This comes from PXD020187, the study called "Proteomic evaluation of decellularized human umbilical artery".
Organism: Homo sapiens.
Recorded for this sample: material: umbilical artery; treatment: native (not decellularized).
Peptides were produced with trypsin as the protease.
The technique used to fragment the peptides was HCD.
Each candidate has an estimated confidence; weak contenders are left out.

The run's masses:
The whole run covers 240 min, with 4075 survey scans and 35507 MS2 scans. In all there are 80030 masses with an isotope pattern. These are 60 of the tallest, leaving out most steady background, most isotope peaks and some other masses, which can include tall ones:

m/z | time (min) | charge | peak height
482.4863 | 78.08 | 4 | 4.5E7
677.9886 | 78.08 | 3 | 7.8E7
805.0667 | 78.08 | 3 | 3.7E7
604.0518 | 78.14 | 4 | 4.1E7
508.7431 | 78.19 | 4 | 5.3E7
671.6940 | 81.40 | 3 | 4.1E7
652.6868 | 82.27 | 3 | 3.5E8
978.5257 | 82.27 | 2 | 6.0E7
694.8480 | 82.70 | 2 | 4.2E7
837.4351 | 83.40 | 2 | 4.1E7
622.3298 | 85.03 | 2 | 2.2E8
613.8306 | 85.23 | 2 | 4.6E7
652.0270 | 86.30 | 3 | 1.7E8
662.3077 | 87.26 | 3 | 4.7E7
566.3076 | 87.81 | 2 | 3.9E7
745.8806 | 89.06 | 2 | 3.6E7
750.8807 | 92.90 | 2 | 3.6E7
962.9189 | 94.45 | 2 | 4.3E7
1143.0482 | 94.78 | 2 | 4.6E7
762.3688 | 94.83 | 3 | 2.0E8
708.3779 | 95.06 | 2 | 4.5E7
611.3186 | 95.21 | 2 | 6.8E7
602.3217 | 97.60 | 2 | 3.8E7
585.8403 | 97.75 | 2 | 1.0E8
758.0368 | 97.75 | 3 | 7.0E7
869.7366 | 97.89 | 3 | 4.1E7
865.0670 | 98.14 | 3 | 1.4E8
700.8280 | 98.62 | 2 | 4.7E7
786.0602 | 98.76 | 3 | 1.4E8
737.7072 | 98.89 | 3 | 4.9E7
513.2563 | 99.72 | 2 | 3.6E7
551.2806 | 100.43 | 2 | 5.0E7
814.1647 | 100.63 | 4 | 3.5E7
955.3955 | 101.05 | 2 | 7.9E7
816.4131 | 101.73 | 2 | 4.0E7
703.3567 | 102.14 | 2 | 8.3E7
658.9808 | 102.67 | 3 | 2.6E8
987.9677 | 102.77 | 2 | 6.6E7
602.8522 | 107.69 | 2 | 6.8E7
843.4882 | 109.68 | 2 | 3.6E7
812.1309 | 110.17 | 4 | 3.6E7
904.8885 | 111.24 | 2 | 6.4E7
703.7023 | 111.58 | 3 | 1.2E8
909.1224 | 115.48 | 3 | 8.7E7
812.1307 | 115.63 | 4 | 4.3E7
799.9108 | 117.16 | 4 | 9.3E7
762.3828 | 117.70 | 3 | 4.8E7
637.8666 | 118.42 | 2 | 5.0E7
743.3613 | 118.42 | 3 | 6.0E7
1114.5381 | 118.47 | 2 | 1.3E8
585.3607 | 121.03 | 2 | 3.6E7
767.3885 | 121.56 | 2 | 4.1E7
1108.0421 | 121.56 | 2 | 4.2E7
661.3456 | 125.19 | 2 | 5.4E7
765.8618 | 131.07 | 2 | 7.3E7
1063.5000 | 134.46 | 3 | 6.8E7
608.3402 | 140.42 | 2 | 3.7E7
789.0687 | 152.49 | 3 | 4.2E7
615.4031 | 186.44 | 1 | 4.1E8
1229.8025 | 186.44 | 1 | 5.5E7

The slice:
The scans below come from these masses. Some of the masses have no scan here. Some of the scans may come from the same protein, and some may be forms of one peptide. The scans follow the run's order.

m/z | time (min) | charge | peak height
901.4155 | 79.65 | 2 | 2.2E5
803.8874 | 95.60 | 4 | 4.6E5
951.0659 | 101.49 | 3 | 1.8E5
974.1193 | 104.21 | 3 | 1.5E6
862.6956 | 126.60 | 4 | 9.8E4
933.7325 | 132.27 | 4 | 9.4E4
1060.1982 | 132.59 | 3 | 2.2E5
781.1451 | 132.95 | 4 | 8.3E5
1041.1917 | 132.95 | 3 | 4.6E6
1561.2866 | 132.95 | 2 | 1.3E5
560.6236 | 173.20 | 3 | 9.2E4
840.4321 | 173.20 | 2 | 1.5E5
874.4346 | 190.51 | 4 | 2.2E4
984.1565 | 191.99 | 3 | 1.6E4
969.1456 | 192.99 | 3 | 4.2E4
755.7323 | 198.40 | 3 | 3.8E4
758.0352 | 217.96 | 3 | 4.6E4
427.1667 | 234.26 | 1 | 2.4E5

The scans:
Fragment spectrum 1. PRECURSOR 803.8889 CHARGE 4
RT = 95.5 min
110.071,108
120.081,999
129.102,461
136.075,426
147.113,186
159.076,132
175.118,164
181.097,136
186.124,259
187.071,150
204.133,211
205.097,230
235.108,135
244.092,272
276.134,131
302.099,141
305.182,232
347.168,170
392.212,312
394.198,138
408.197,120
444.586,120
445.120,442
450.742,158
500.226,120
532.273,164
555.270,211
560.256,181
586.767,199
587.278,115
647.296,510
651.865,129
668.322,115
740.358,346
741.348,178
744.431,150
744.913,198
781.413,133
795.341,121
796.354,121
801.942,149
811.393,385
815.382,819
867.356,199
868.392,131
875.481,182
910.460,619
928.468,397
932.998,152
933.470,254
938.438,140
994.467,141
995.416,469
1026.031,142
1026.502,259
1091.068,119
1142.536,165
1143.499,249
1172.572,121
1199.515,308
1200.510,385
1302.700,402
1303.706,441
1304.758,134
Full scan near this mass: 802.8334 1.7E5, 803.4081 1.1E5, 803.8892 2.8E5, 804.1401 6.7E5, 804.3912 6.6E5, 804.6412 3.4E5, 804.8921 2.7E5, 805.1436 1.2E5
Sequence: unidentified

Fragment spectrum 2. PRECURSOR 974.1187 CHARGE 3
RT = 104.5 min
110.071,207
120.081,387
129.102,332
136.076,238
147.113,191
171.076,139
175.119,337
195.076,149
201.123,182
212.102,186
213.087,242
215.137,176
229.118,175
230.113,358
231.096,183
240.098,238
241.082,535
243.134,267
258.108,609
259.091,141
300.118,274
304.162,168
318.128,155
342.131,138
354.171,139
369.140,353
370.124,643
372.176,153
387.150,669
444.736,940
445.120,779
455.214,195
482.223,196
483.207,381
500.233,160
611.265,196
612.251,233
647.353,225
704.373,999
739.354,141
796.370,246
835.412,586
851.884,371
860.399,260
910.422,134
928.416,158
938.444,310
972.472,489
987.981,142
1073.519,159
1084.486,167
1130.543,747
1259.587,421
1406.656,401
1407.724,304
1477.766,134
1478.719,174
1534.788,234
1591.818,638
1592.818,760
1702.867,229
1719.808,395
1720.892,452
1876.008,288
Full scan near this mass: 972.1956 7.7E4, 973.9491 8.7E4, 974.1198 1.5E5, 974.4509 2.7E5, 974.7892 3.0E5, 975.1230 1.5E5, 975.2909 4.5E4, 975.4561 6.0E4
Sequence: QEELESTEVGVQGGAFEGTHMGPFVER (almost certain)
Protein: EH domain-containing protein 2 (EHD2, Q9NZN4)
Marked peaks: immonium H = 110.071 | immonium F = 120.081 | y1 = 175.119 | int EV-CO = 201.123 | int TE-H2O = 213.087 | int EL-CO = 215.137 | int EV = 229.118 | a2 = 230.113 | int TE = 231.096 | b2-H2O = 240.098 | b2-NH3 = 241.082 | int EL = 243.134 | b2 = 258.108 | int EE = 259.091 | int EST-H2O = 300.118 | y2 = 304.162 | int EST = 318.128 | b3-H2O = 369.140 | b3-NH3 = 370.124 | int EEL = 372.176 | b3 = 387.150 | b4-H2O = 482.223 | b4-NH3 = 483.207 | b4 = 500.233 | b5-H2O = 611.265 | b5-NH3 = 612.251 | y5 = 647.353 | y6 = 704.373 | y13++ = 739.354 | y15++ = 796.370 | y7 = 835.412 | y16-NH3++ = 851.884 | y16++ = 860.399 | y18++ = 938.444 | y8 = 972.472 | y19++ = 987.981 | y9 = 1073.519 | b10-H2O = 1084.486 | y10 = 1130.543 | y11 = 1259.587 | y12 = 1406.656 | y16 = 1719.808

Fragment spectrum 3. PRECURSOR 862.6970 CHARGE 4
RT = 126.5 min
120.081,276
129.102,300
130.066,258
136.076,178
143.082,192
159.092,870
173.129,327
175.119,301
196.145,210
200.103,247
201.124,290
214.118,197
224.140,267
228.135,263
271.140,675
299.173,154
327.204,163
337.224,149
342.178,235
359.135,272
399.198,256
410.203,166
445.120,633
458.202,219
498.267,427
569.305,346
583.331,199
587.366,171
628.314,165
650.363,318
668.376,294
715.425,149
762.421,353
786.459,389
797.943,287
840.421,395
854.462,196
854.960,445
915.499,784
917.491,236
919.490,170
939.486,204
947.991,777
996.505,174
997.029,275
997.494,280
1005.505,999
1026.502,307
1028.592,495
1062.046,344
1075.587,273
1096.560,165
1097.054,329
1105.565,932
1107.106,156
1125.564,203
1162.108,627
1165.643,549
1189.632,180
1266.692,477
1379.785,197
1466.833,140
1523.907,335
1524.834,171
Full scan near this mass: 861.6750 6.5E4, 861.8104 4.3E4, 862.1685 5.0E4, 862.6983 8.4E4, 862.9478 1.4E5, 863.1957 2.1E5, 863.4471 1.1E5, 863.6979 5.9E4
Sequence: AAQAGVAVGDWVLSIDGENAGSLTHIEAQNK(cam)IR (more likely than not)
Protein: PDZ and LIM domain protein 7 (PDLIM7, Q9NR12), if the peptide is right
Marked peaks: b2 = 143.082 | immonium W = 159.092 | int LS-CO = 173.129 | y1 = 175.119 | int AQ = 200.103 | int LS = 201.124 | int AGV = 228.135 | b3 = 271.140 | int AGVA = 299.173 | int GVAV = 327.204 | b4 = 342.178 | int GDW = 359.135 | b5 = 399.198 | int VGDW = 458.202 | b6 = 498.267 | b7 = 569.305 | y9++ = 583.331 | y4 = 587.366 | b8-H2O = 650.363 | b8 = 668.376 | y5 = 715.425 | y13++ = 762.421 | y6 = 786.459 | y14++ = 797.943 | b10 = 840.421 | y15++ = 854.960 | y7 = 915.499 | y16++ = 919.490 | y17-NH3++ = 939.486 | y17++ = 947.991 | y18-H2O++ = 996.505 | y18++ = 1005.505 | b11 = 1026.502 | y8 = 1028.592 | y19++ = 1062.046 | y20-H2O++ = 1096.560 | y20-NH3++ = 1097.054 | y20++ = 1105.565 | b12 = 1125.564 | y21++ = 1162.108 | y9 = 1165.643 | y10 = 1266.692 | y11 = 1379.785

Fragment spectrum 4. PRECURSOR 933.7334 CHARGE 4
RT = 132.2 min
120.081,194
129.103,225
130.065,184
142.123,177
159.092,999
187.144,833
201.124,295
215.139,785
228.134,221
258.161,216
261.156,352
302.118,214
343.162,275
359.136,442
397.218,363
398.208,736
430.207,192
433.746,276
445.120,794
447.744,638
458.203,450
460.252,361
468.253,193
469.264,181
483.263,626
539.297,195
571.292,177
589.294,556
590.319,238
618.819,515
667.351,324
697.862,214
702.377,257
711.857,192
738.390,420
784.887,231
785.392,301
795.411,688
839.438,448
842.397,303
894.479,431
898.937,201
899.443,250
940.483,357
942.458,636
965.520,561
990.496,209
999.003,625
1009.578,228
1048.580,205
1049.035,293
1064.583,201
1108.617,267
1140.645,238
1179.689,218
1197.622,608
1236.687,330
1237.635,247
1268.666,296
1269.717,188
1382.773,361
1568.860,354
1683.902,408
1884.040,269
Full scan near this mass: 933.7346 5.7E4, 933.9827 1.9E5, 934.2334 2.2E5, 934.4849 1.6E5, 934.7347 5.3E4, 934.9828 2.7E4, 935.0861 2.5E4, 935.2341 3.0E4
Sequence: LTPGGK(cam)AAQAGVAVGDWVLSIDGENAGSLTHIEAQNK (less likely)
Protein: PDZ and LIM domain protein 7 (PDLIM7, Q9NR12), if the peptide is right
Marked peaks: y1-H2O = 129.103 | immonium W = 159.092 | a2 = 187.144 | b2 = 215.139 | int AGV = 228.134 | y2 = 261.156 | int AVGD = 343.162 | int GDW = 359.136 | int PGGK(cam) = 397.218 | int VGDW = 458.203 | y4 = 460.252 | b10-NH3++ = 468.253 | int PGGK(cam)AA = 539.297 | y5 = 589.294 | y6 = 702.377 | y15++ = 784.887 | y15++ M+1 = 785.392 | y7 = 839.438 | y16++ = 842.397 | y17++ = 898.937 | y17++ M+1 = 899.443 | y8 = 940.483 | y18++ = 942.458 | y19-NH3++ = 990.496 | y19++ = 999.003 | b12 = 1108.617 | y11 = 1197.622 | y12 = 1268.666

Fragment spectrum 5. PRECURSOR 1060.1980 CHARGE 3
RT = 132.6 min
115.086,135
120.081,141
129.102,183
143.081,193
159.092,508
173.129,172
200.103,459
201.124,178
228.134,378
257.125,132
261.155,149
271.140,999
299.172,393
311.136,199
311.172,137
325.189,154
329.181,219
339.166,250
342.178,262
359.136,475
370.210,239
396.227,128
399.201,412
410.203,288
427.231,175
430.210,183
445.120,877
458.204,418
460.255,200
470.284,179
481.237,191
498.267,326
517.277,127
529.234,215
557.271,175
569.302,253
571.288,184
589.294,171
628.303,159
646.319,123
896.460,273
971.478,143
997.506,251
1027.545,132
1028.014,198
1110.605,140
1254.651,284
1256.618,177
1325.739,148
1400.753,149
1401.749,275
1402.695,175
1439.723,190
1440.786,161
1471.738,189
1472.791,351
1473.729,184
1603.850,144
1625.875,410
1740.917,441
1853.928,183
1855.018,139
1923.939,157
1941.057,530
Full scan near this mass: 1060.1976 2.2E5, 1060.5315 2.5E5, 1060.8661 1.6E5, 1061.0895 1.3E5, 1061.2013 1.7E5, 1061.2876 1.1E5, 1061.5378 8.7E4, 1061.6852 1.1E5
Sequence: AAQAGVAVGDWVLSIDGENAGSLTH(cam)IEAQNK (about even); AAQAGVAVGDWVLSIDGENAGSLTHIE(cam)AQNK (less likely)
The peaks do not settle the modification site.
Protein: PDZ and LIM domain protein 7 (PDLIM7, Q9NR12), if the peptide is right
Marked peaks (top candidate): a2 = 115.086 | y1-H2O = 129.102 | b2 = 143.081 | immonium W = 159.092 | int AGV = 228.134 | int QAG = 257.125 | y2 = 261.155 | b3 = 271.140 | int AGVA = 299.172 | int AGSL = 329.181 | b4 = 342.178 | int GDW = 359.136 | b5 = 399.201 | int VGDW = 458.204 | y4 = 460.255 | b6-NH3 = 481.237 | b6 = 498.267 | b7 = 569.302 | y5-H2O = 571.288 | y5 = 589.294 | y7 = 896.460 | y8 = 997.506 | y9 = 1110.605 | y11 = 1254.651 | y13 = 1439.723 | b19 = 1853.928

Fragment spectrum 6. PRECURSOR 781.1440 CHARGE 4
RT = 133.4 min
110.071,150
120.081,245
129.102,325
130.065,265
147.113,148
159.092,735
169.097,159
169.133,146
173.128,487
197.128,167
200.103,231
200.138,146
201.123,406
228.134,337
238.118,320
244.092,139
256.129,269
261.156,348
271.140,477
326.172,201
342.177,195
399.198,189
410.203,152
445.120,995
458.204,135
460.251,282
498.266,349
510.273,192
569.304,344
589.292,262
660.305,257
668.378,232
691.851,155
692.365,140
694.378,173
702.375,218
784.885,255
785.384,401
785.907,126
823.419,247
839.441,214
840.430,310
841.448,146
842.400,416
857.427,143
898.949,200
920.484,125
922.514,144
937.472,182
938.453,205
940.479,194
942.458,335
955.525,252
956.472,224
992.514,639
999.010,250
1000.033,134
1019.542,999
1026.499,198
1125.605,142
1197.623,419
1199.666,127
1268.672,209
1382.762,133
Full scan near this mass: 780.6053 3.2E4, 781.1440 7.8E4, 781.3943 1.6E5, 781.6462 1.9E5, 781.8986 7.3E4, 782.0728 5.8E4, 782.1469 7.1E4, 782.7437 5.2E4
Sequence: AAQAGVAVGDWVLSIDGENAGSLTHIEAQNK (almost certain)
Protein: PDZ and LIM domain protein 7 (PDLIM7, Q9NR12)
Marked peaks: immonium H = 110.071 | y1-H2O = 129.102 | y1 = 147.113 | immonium W = 159.092 | int LS-CO = 173.128 | int AQ = 200.103 | int LS = 201.123 | int AGV = 228.134 | int EN = 244.092 | y2 = 261.156 | b3 = 271.140 | b4 = 342.177 | b5 = 399.198 | int VGDW = 458.204 | y4 = 460.251 | b6 = 498.266 | b7 = 569.304 | y5 = 589.292 | b8 = 668.378 | y13++ = 691.851 | y6 = 702.375 | y15++ = 784.885 | y15++ M+1 = 785.384 | y7 = 839.441 | y16++ = 842.400 | y17++ = 898.949 | y8 = 940.479 | y18++ = 942.458 | b11 = 1026.499 | y11 = 1197.623

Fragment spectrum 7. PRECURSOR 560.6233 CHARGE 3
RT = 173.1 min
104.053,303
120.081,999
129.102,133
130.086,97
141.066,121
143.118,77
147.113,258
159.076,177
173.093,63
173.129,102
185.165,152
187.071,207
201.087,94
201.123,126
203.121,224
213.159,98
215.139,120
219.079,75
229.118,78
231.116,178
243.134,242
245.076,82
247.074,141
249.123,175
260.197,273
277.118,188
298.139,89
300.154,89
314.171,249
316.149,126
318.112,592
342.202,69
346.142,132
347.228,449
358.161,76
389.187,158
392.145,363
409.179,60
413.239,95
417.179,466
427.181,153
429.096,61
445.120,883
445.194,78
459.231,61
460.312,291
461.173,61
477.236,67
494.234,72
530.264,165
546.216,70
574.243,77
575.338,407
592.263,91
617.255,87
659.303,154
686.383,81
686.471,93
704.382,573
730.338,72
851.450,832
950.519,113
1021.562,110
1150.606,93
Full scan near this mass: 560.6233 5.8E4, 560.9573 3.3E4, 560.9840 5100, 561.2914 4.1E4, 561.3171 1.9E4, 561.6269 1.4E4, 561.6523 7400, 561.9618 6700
Sequence: ADMVIEAVFEDLSLK (almost certain)
Protein: Trifunctional enzyme subunit alpha, mitochondrial (HADHA, P40939)
Marked peaks: immonium M = 104.053 | immonium F = 120.081 | y1-H2O = 129.102 | y1-NH3 = 130.086 | y1 = 147.113 | a2 = 159.076 | int EA-CO = 173.093 | int LS-CO = 173.129 | int VI-CO = 185.165 | b2 = 187.071 | int EA = 201.087 | int LS = 201.123 | int MV-CO = 203.121 | int VI = 213.159 | int IE-CO = 215.139 | int DM-CO = 219.079 | int DL = 229.118 | int MV = 231.116 | int IE = 243.134 | int ED = 245.076 | int DM = 247.074 | int FE-CO = 249.123 | y2 = 260.197 | int FE = 277.118 | int DLS-H2O = 298.139 | int EAV = 300.154 | int IEA = 314.171 | int DLS = 316.149 | b3 = 318.112 | int VIE = 342.202 | int DMV = 346.142 | y3 = 347.228 | int EDL = 358.161 | a4 = 389.187 | int FED = 392.145 | int VIEA = 413.239 | b4 = 417.179 | int EDLS = 445.194 | y4 = 460.312 | b5 = 530.264 | y5 = 575.338 | b6 = 659.303 | y6 = 704.382 | b7 = 730.338 | y7 = 851.450 | y8 = 950.519 | y9 = 1021.562 | y10 = 1150.606

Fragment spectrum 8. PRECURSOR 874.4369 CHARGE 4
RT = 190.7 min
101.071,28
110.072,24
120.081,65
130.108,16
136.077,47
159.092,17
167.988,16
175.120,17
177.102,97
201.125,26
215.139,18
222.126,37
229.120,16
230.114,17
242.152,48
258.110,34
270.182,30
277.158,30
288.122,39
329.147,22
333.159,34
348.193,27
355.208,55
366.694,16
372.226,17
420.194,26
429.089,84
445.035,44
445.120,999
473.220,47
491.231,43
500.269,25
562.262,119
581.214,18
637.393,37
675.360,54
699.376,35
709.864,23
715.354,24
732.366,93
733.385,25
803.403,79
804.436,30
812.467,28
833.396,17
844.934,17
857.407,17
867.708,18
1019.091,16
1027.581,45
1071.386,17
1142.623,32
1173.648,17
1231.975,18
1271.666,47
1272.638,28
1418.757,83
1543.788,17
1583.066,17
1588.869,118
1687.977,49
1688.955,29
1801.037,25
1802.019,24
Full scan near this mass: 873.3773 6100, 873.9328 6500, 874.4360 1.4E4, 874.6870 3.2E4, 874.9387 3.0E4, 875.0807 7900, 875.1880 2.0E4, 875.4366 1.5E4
Sequence: (cam)-FQSAAIGALQEASEAYLVGLFEDTNLC(cam)AIHAK (about even)
Protein: Histone H3.3 (H3-3A, P84243), if the peptide is right
Marked peaks: immonium Q = 101.071 | immonium H = 110.072 | immonium F = 120.081 | immonium Y = 136.077 | a1 = 177.102 | y2-NH3 = 201.125 | int SAA = 230.114 | int AIG = 242.152 | int LVG = 270.182 | int EAS = 288.122 | int QEA = 329.147 | b2 = 333.159 | int AYL = 348.193 | y3 = 355.208 | b3 = 420.194 | b4-H2O = 473.220 | b4 = 491.231 | b5 = 562.262 | b7-NH3 = 715.354 | b7 = 732.366 | b8 = 803.403

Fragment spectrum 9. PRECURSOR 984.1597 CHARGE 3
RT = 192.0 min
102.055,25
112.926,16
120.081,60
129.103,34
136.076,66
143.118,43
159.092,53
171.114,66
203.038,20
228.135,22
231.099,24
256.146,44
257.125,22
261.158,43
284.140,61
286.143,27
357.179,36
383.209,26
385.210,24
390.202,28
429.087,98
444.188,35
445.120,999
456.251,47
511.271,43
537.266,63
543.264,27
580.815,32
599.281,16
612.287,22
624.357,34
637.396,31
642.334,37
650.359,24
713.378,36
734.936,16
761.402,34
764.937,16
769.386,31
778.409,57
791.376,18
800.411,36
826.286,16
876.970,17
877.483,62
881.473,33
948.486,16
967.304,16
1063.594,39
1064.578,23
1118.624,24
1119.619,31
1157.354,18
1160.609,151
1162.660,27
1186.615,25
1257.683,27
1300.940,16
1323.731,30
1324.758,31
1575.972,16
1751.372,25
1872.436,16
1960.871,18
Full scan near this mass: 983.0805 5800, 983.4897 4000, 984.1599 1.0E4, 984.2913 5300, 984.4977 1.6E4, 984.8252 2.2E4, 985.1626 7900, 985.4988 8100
Sequence: AVVDAWASVTEELGAQYPWVQIFENK (highly likely)
Protein: Galactose-1-phosphate uridylyltransferase (GALT, P07902)
Marked peaks: immonium E = 102.055 | immonium F = 120.081 | y1-H2O = 129.103 | immonium Y = 136.076 | a2 = 143.118 | immonium W = 159.092 | b2 = 171.114 | int GAQ = 257.125 | y2 = 261.158 | int VDA = 286.143 | int PWV = 383.209 | b4 = 385.210 | y3 = 390.202 | int DAWA = 444.188 | b5 = 456.251 | int PWVQ = 511.271 | y4 = 537.266 | y9++ = 580.815 | int PWVQI = 624.357 | b6 = 642.334 | y5 = 650.359 | b7 = 713.378 | y6-NH3 = 761.402 | y6 = 778.409 | b8 = 800.411 | y7 = 877.483 | b9-H2O = 881.473 | y9 = 1160.609

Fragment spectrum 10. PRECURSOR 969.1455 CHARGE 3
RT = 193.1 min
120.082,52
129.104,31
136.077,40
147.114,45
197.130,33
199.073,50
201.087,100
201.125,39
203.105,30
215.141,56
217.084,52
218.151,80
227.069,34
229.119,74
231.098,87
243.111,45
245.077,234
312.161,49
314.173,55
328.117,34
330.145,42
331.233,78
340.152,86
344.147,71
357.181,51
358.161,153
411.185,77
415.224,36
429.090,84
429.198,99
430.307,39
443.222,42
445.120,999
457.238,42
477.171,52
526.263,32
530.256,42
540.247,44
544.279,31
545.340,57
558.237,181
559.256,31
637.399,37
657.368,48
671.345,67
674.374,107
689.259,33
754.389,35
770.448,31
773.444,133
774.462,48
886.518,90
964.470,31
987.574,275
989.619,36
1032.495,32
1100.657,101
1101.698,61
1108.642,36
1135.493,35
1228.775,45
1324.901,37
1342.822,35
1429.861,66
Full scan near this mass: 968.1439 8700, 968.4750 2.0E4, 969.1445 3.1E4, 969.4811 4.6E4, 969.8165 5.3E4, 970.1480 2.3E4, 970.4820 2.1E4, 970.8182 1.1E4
Sequence: EDIAEITEMDTEVSNQITLVEDVLAK (almost certain)
Protein: Supervillin (SVIL, O95425)
Marked peaks: y1-H2O = 129.104 | y1 = 147.114 | y2-NH3 = 201.125 | a2 = 217.084 | y2 = 218.151 | b2-H2O = 227.069 | b2 = 245.077 | int IAE = 314.173 | y3 = 331.233 | b3-H2O = 340.152 | int VED = 344.147 | b3 = 358.161 | b4-H2O = 411.185 | b4 = 429.198 | y4 = 430.307 | int NQIT = 457.238 | y5 = 545.340 | b5 = 558.237 | y6 = 674.374 | y7 = 773.444 | y8 = 886.518 | y9 = 987.574 | y10 = 1100.657

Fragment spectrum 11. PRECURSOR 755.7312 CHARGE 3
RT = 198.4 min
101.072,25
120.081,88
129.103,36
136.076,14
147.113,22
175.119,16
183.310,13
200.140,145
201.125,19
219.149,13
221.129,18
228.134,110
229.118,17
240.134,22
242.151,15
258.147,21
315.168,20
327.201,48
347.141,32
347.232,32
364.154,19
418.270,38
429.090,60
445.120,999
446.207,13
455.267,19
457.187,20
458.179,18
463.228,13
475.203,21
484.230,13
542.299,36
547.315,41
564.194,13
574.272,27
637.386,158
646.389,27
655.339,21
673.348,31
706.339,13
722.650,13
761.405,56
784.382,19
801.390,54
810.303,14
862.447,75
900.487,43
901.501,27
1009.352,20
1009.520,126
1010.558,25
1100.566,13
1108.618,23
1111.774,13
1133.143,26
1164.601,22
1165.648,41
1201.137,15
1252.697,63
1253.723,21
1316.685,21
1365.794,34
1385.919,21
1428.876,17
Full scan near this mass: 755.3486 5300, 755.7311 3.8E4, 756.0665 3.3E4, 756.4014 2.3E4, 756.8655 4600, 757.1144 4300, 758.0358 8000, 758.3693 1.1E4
Sequence: NLVQSMQVLSGVFTDVEASLK (almost certain)
Protein: Tyrosine-protein phosphatase non-receptor type 23 (PTPN23, Q9H3S7)
Marked peaks: immonium Q = 101.072 | immonium F = 120.081 | y1-H2O = 129.103 | y1 = 147.113 | a2 = 200.140 | y4-NH3++ = 201.125 | b2 = 228.134 | int LSG-H2O = 240.134 | int LSG = 258.147 | int VQS = 315.168 | b3 = 327.201 | int QSM = 347.141 | y3 = 347.232 | y4 = 418.270 | int VQSM = 446.207 | b4 = 455.267 | b5 = 542.299 | y5 = 547.315 | y6 = 646.389 | y7 = 761.405 | b7 = 801.390 | y8 = 862.447 | y9 = 1009.520 | b10 = 1100.566

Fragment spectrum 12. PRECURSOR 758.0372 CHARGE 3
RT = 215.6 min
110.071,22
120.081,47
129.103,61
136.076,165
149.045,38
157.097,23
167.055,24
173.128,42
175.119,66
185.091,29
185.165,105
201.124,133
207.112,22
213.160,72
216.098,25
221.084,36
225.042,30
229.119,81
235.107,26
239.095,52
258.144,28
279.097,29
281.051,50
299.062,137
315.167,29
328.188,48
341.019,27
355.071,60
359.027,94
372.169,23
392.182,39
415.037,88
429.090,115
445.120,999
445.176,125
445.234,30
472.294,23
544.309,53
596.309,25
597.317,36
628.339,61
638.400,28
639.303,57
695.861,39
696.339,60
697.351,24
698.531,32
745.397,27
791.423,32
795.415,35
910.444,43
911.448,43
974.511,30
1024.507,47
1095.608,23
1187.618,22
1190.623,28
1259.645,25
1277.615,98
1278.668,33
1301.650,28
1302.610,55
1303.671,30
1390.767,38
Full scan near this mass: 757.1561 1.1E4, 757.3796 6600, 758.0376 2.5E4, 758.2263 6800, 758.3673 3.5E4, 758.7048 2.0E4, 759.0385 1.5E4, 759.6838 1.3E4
Sequence: no peptide assigned

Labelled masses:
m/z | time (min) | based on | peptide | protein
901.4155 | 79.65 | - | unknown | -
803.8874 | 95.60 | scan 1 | unknown | -
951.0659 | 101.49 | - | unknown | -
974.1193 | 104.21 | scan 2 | QEELESTEVGVQGGAFEGTHMGPFVER | EHD2
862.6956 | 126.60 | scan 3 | AAQAGVAVGDWVLSIDGENAGSLTHIEAQNK(cam)IR (uncertain) | PDLIM7, if the peptide is right
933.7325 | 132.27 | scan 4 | LTPGGK(cam)AAQAGVAVGDWVLSIDGENAGSLTHIEAQNK (only a guess) | PDLIM7, if the peptide is right
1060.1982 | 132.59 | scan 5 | AAQAGVAVGDWVLSIDGENAGSLTH(cam)IEAQNK (uncertain) | PDLIM7, if the peptide is right
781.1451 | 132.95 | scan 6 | AAQAGVAVGDWVLSIDGENAGSLTHIEAQNK | PDLIM7
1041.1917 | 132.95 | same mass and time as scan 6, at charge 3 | AAQAGVAVGDWVLSIDGENAGSLTHIEAQNK | PDLIM7
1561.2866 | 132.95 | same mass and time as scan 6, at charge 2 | AAQAGVAVGDWVLSIDGENAGSLTHIEAQNK | PDLIM7
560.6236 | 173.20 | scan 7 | ADMVIEAVFEDLSLK | HADHA
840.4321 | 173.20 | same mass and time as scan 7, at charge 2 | ADMVIEAVFEDLSLK | HADHA
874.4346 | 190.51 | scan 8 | (cam)-FQSAAIGALQEASEAYLVGLFEDTNLC(cam)AIHAK (only a guess) | H3-3A, if the peptide is right
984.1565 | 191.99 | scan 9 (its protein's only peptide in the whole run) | AVVDAWASVTEELGAQYPWVQIFENK | GALT (rests on one peptide)
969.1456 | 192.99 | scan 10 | EDIAEITEMDTEVSNQITLVEDVLAK | SVIL
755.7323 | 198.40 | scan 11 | NLVQSMQVLSGVFTDVEASLK | PTPN23
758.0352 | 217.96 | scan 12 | unknown | -
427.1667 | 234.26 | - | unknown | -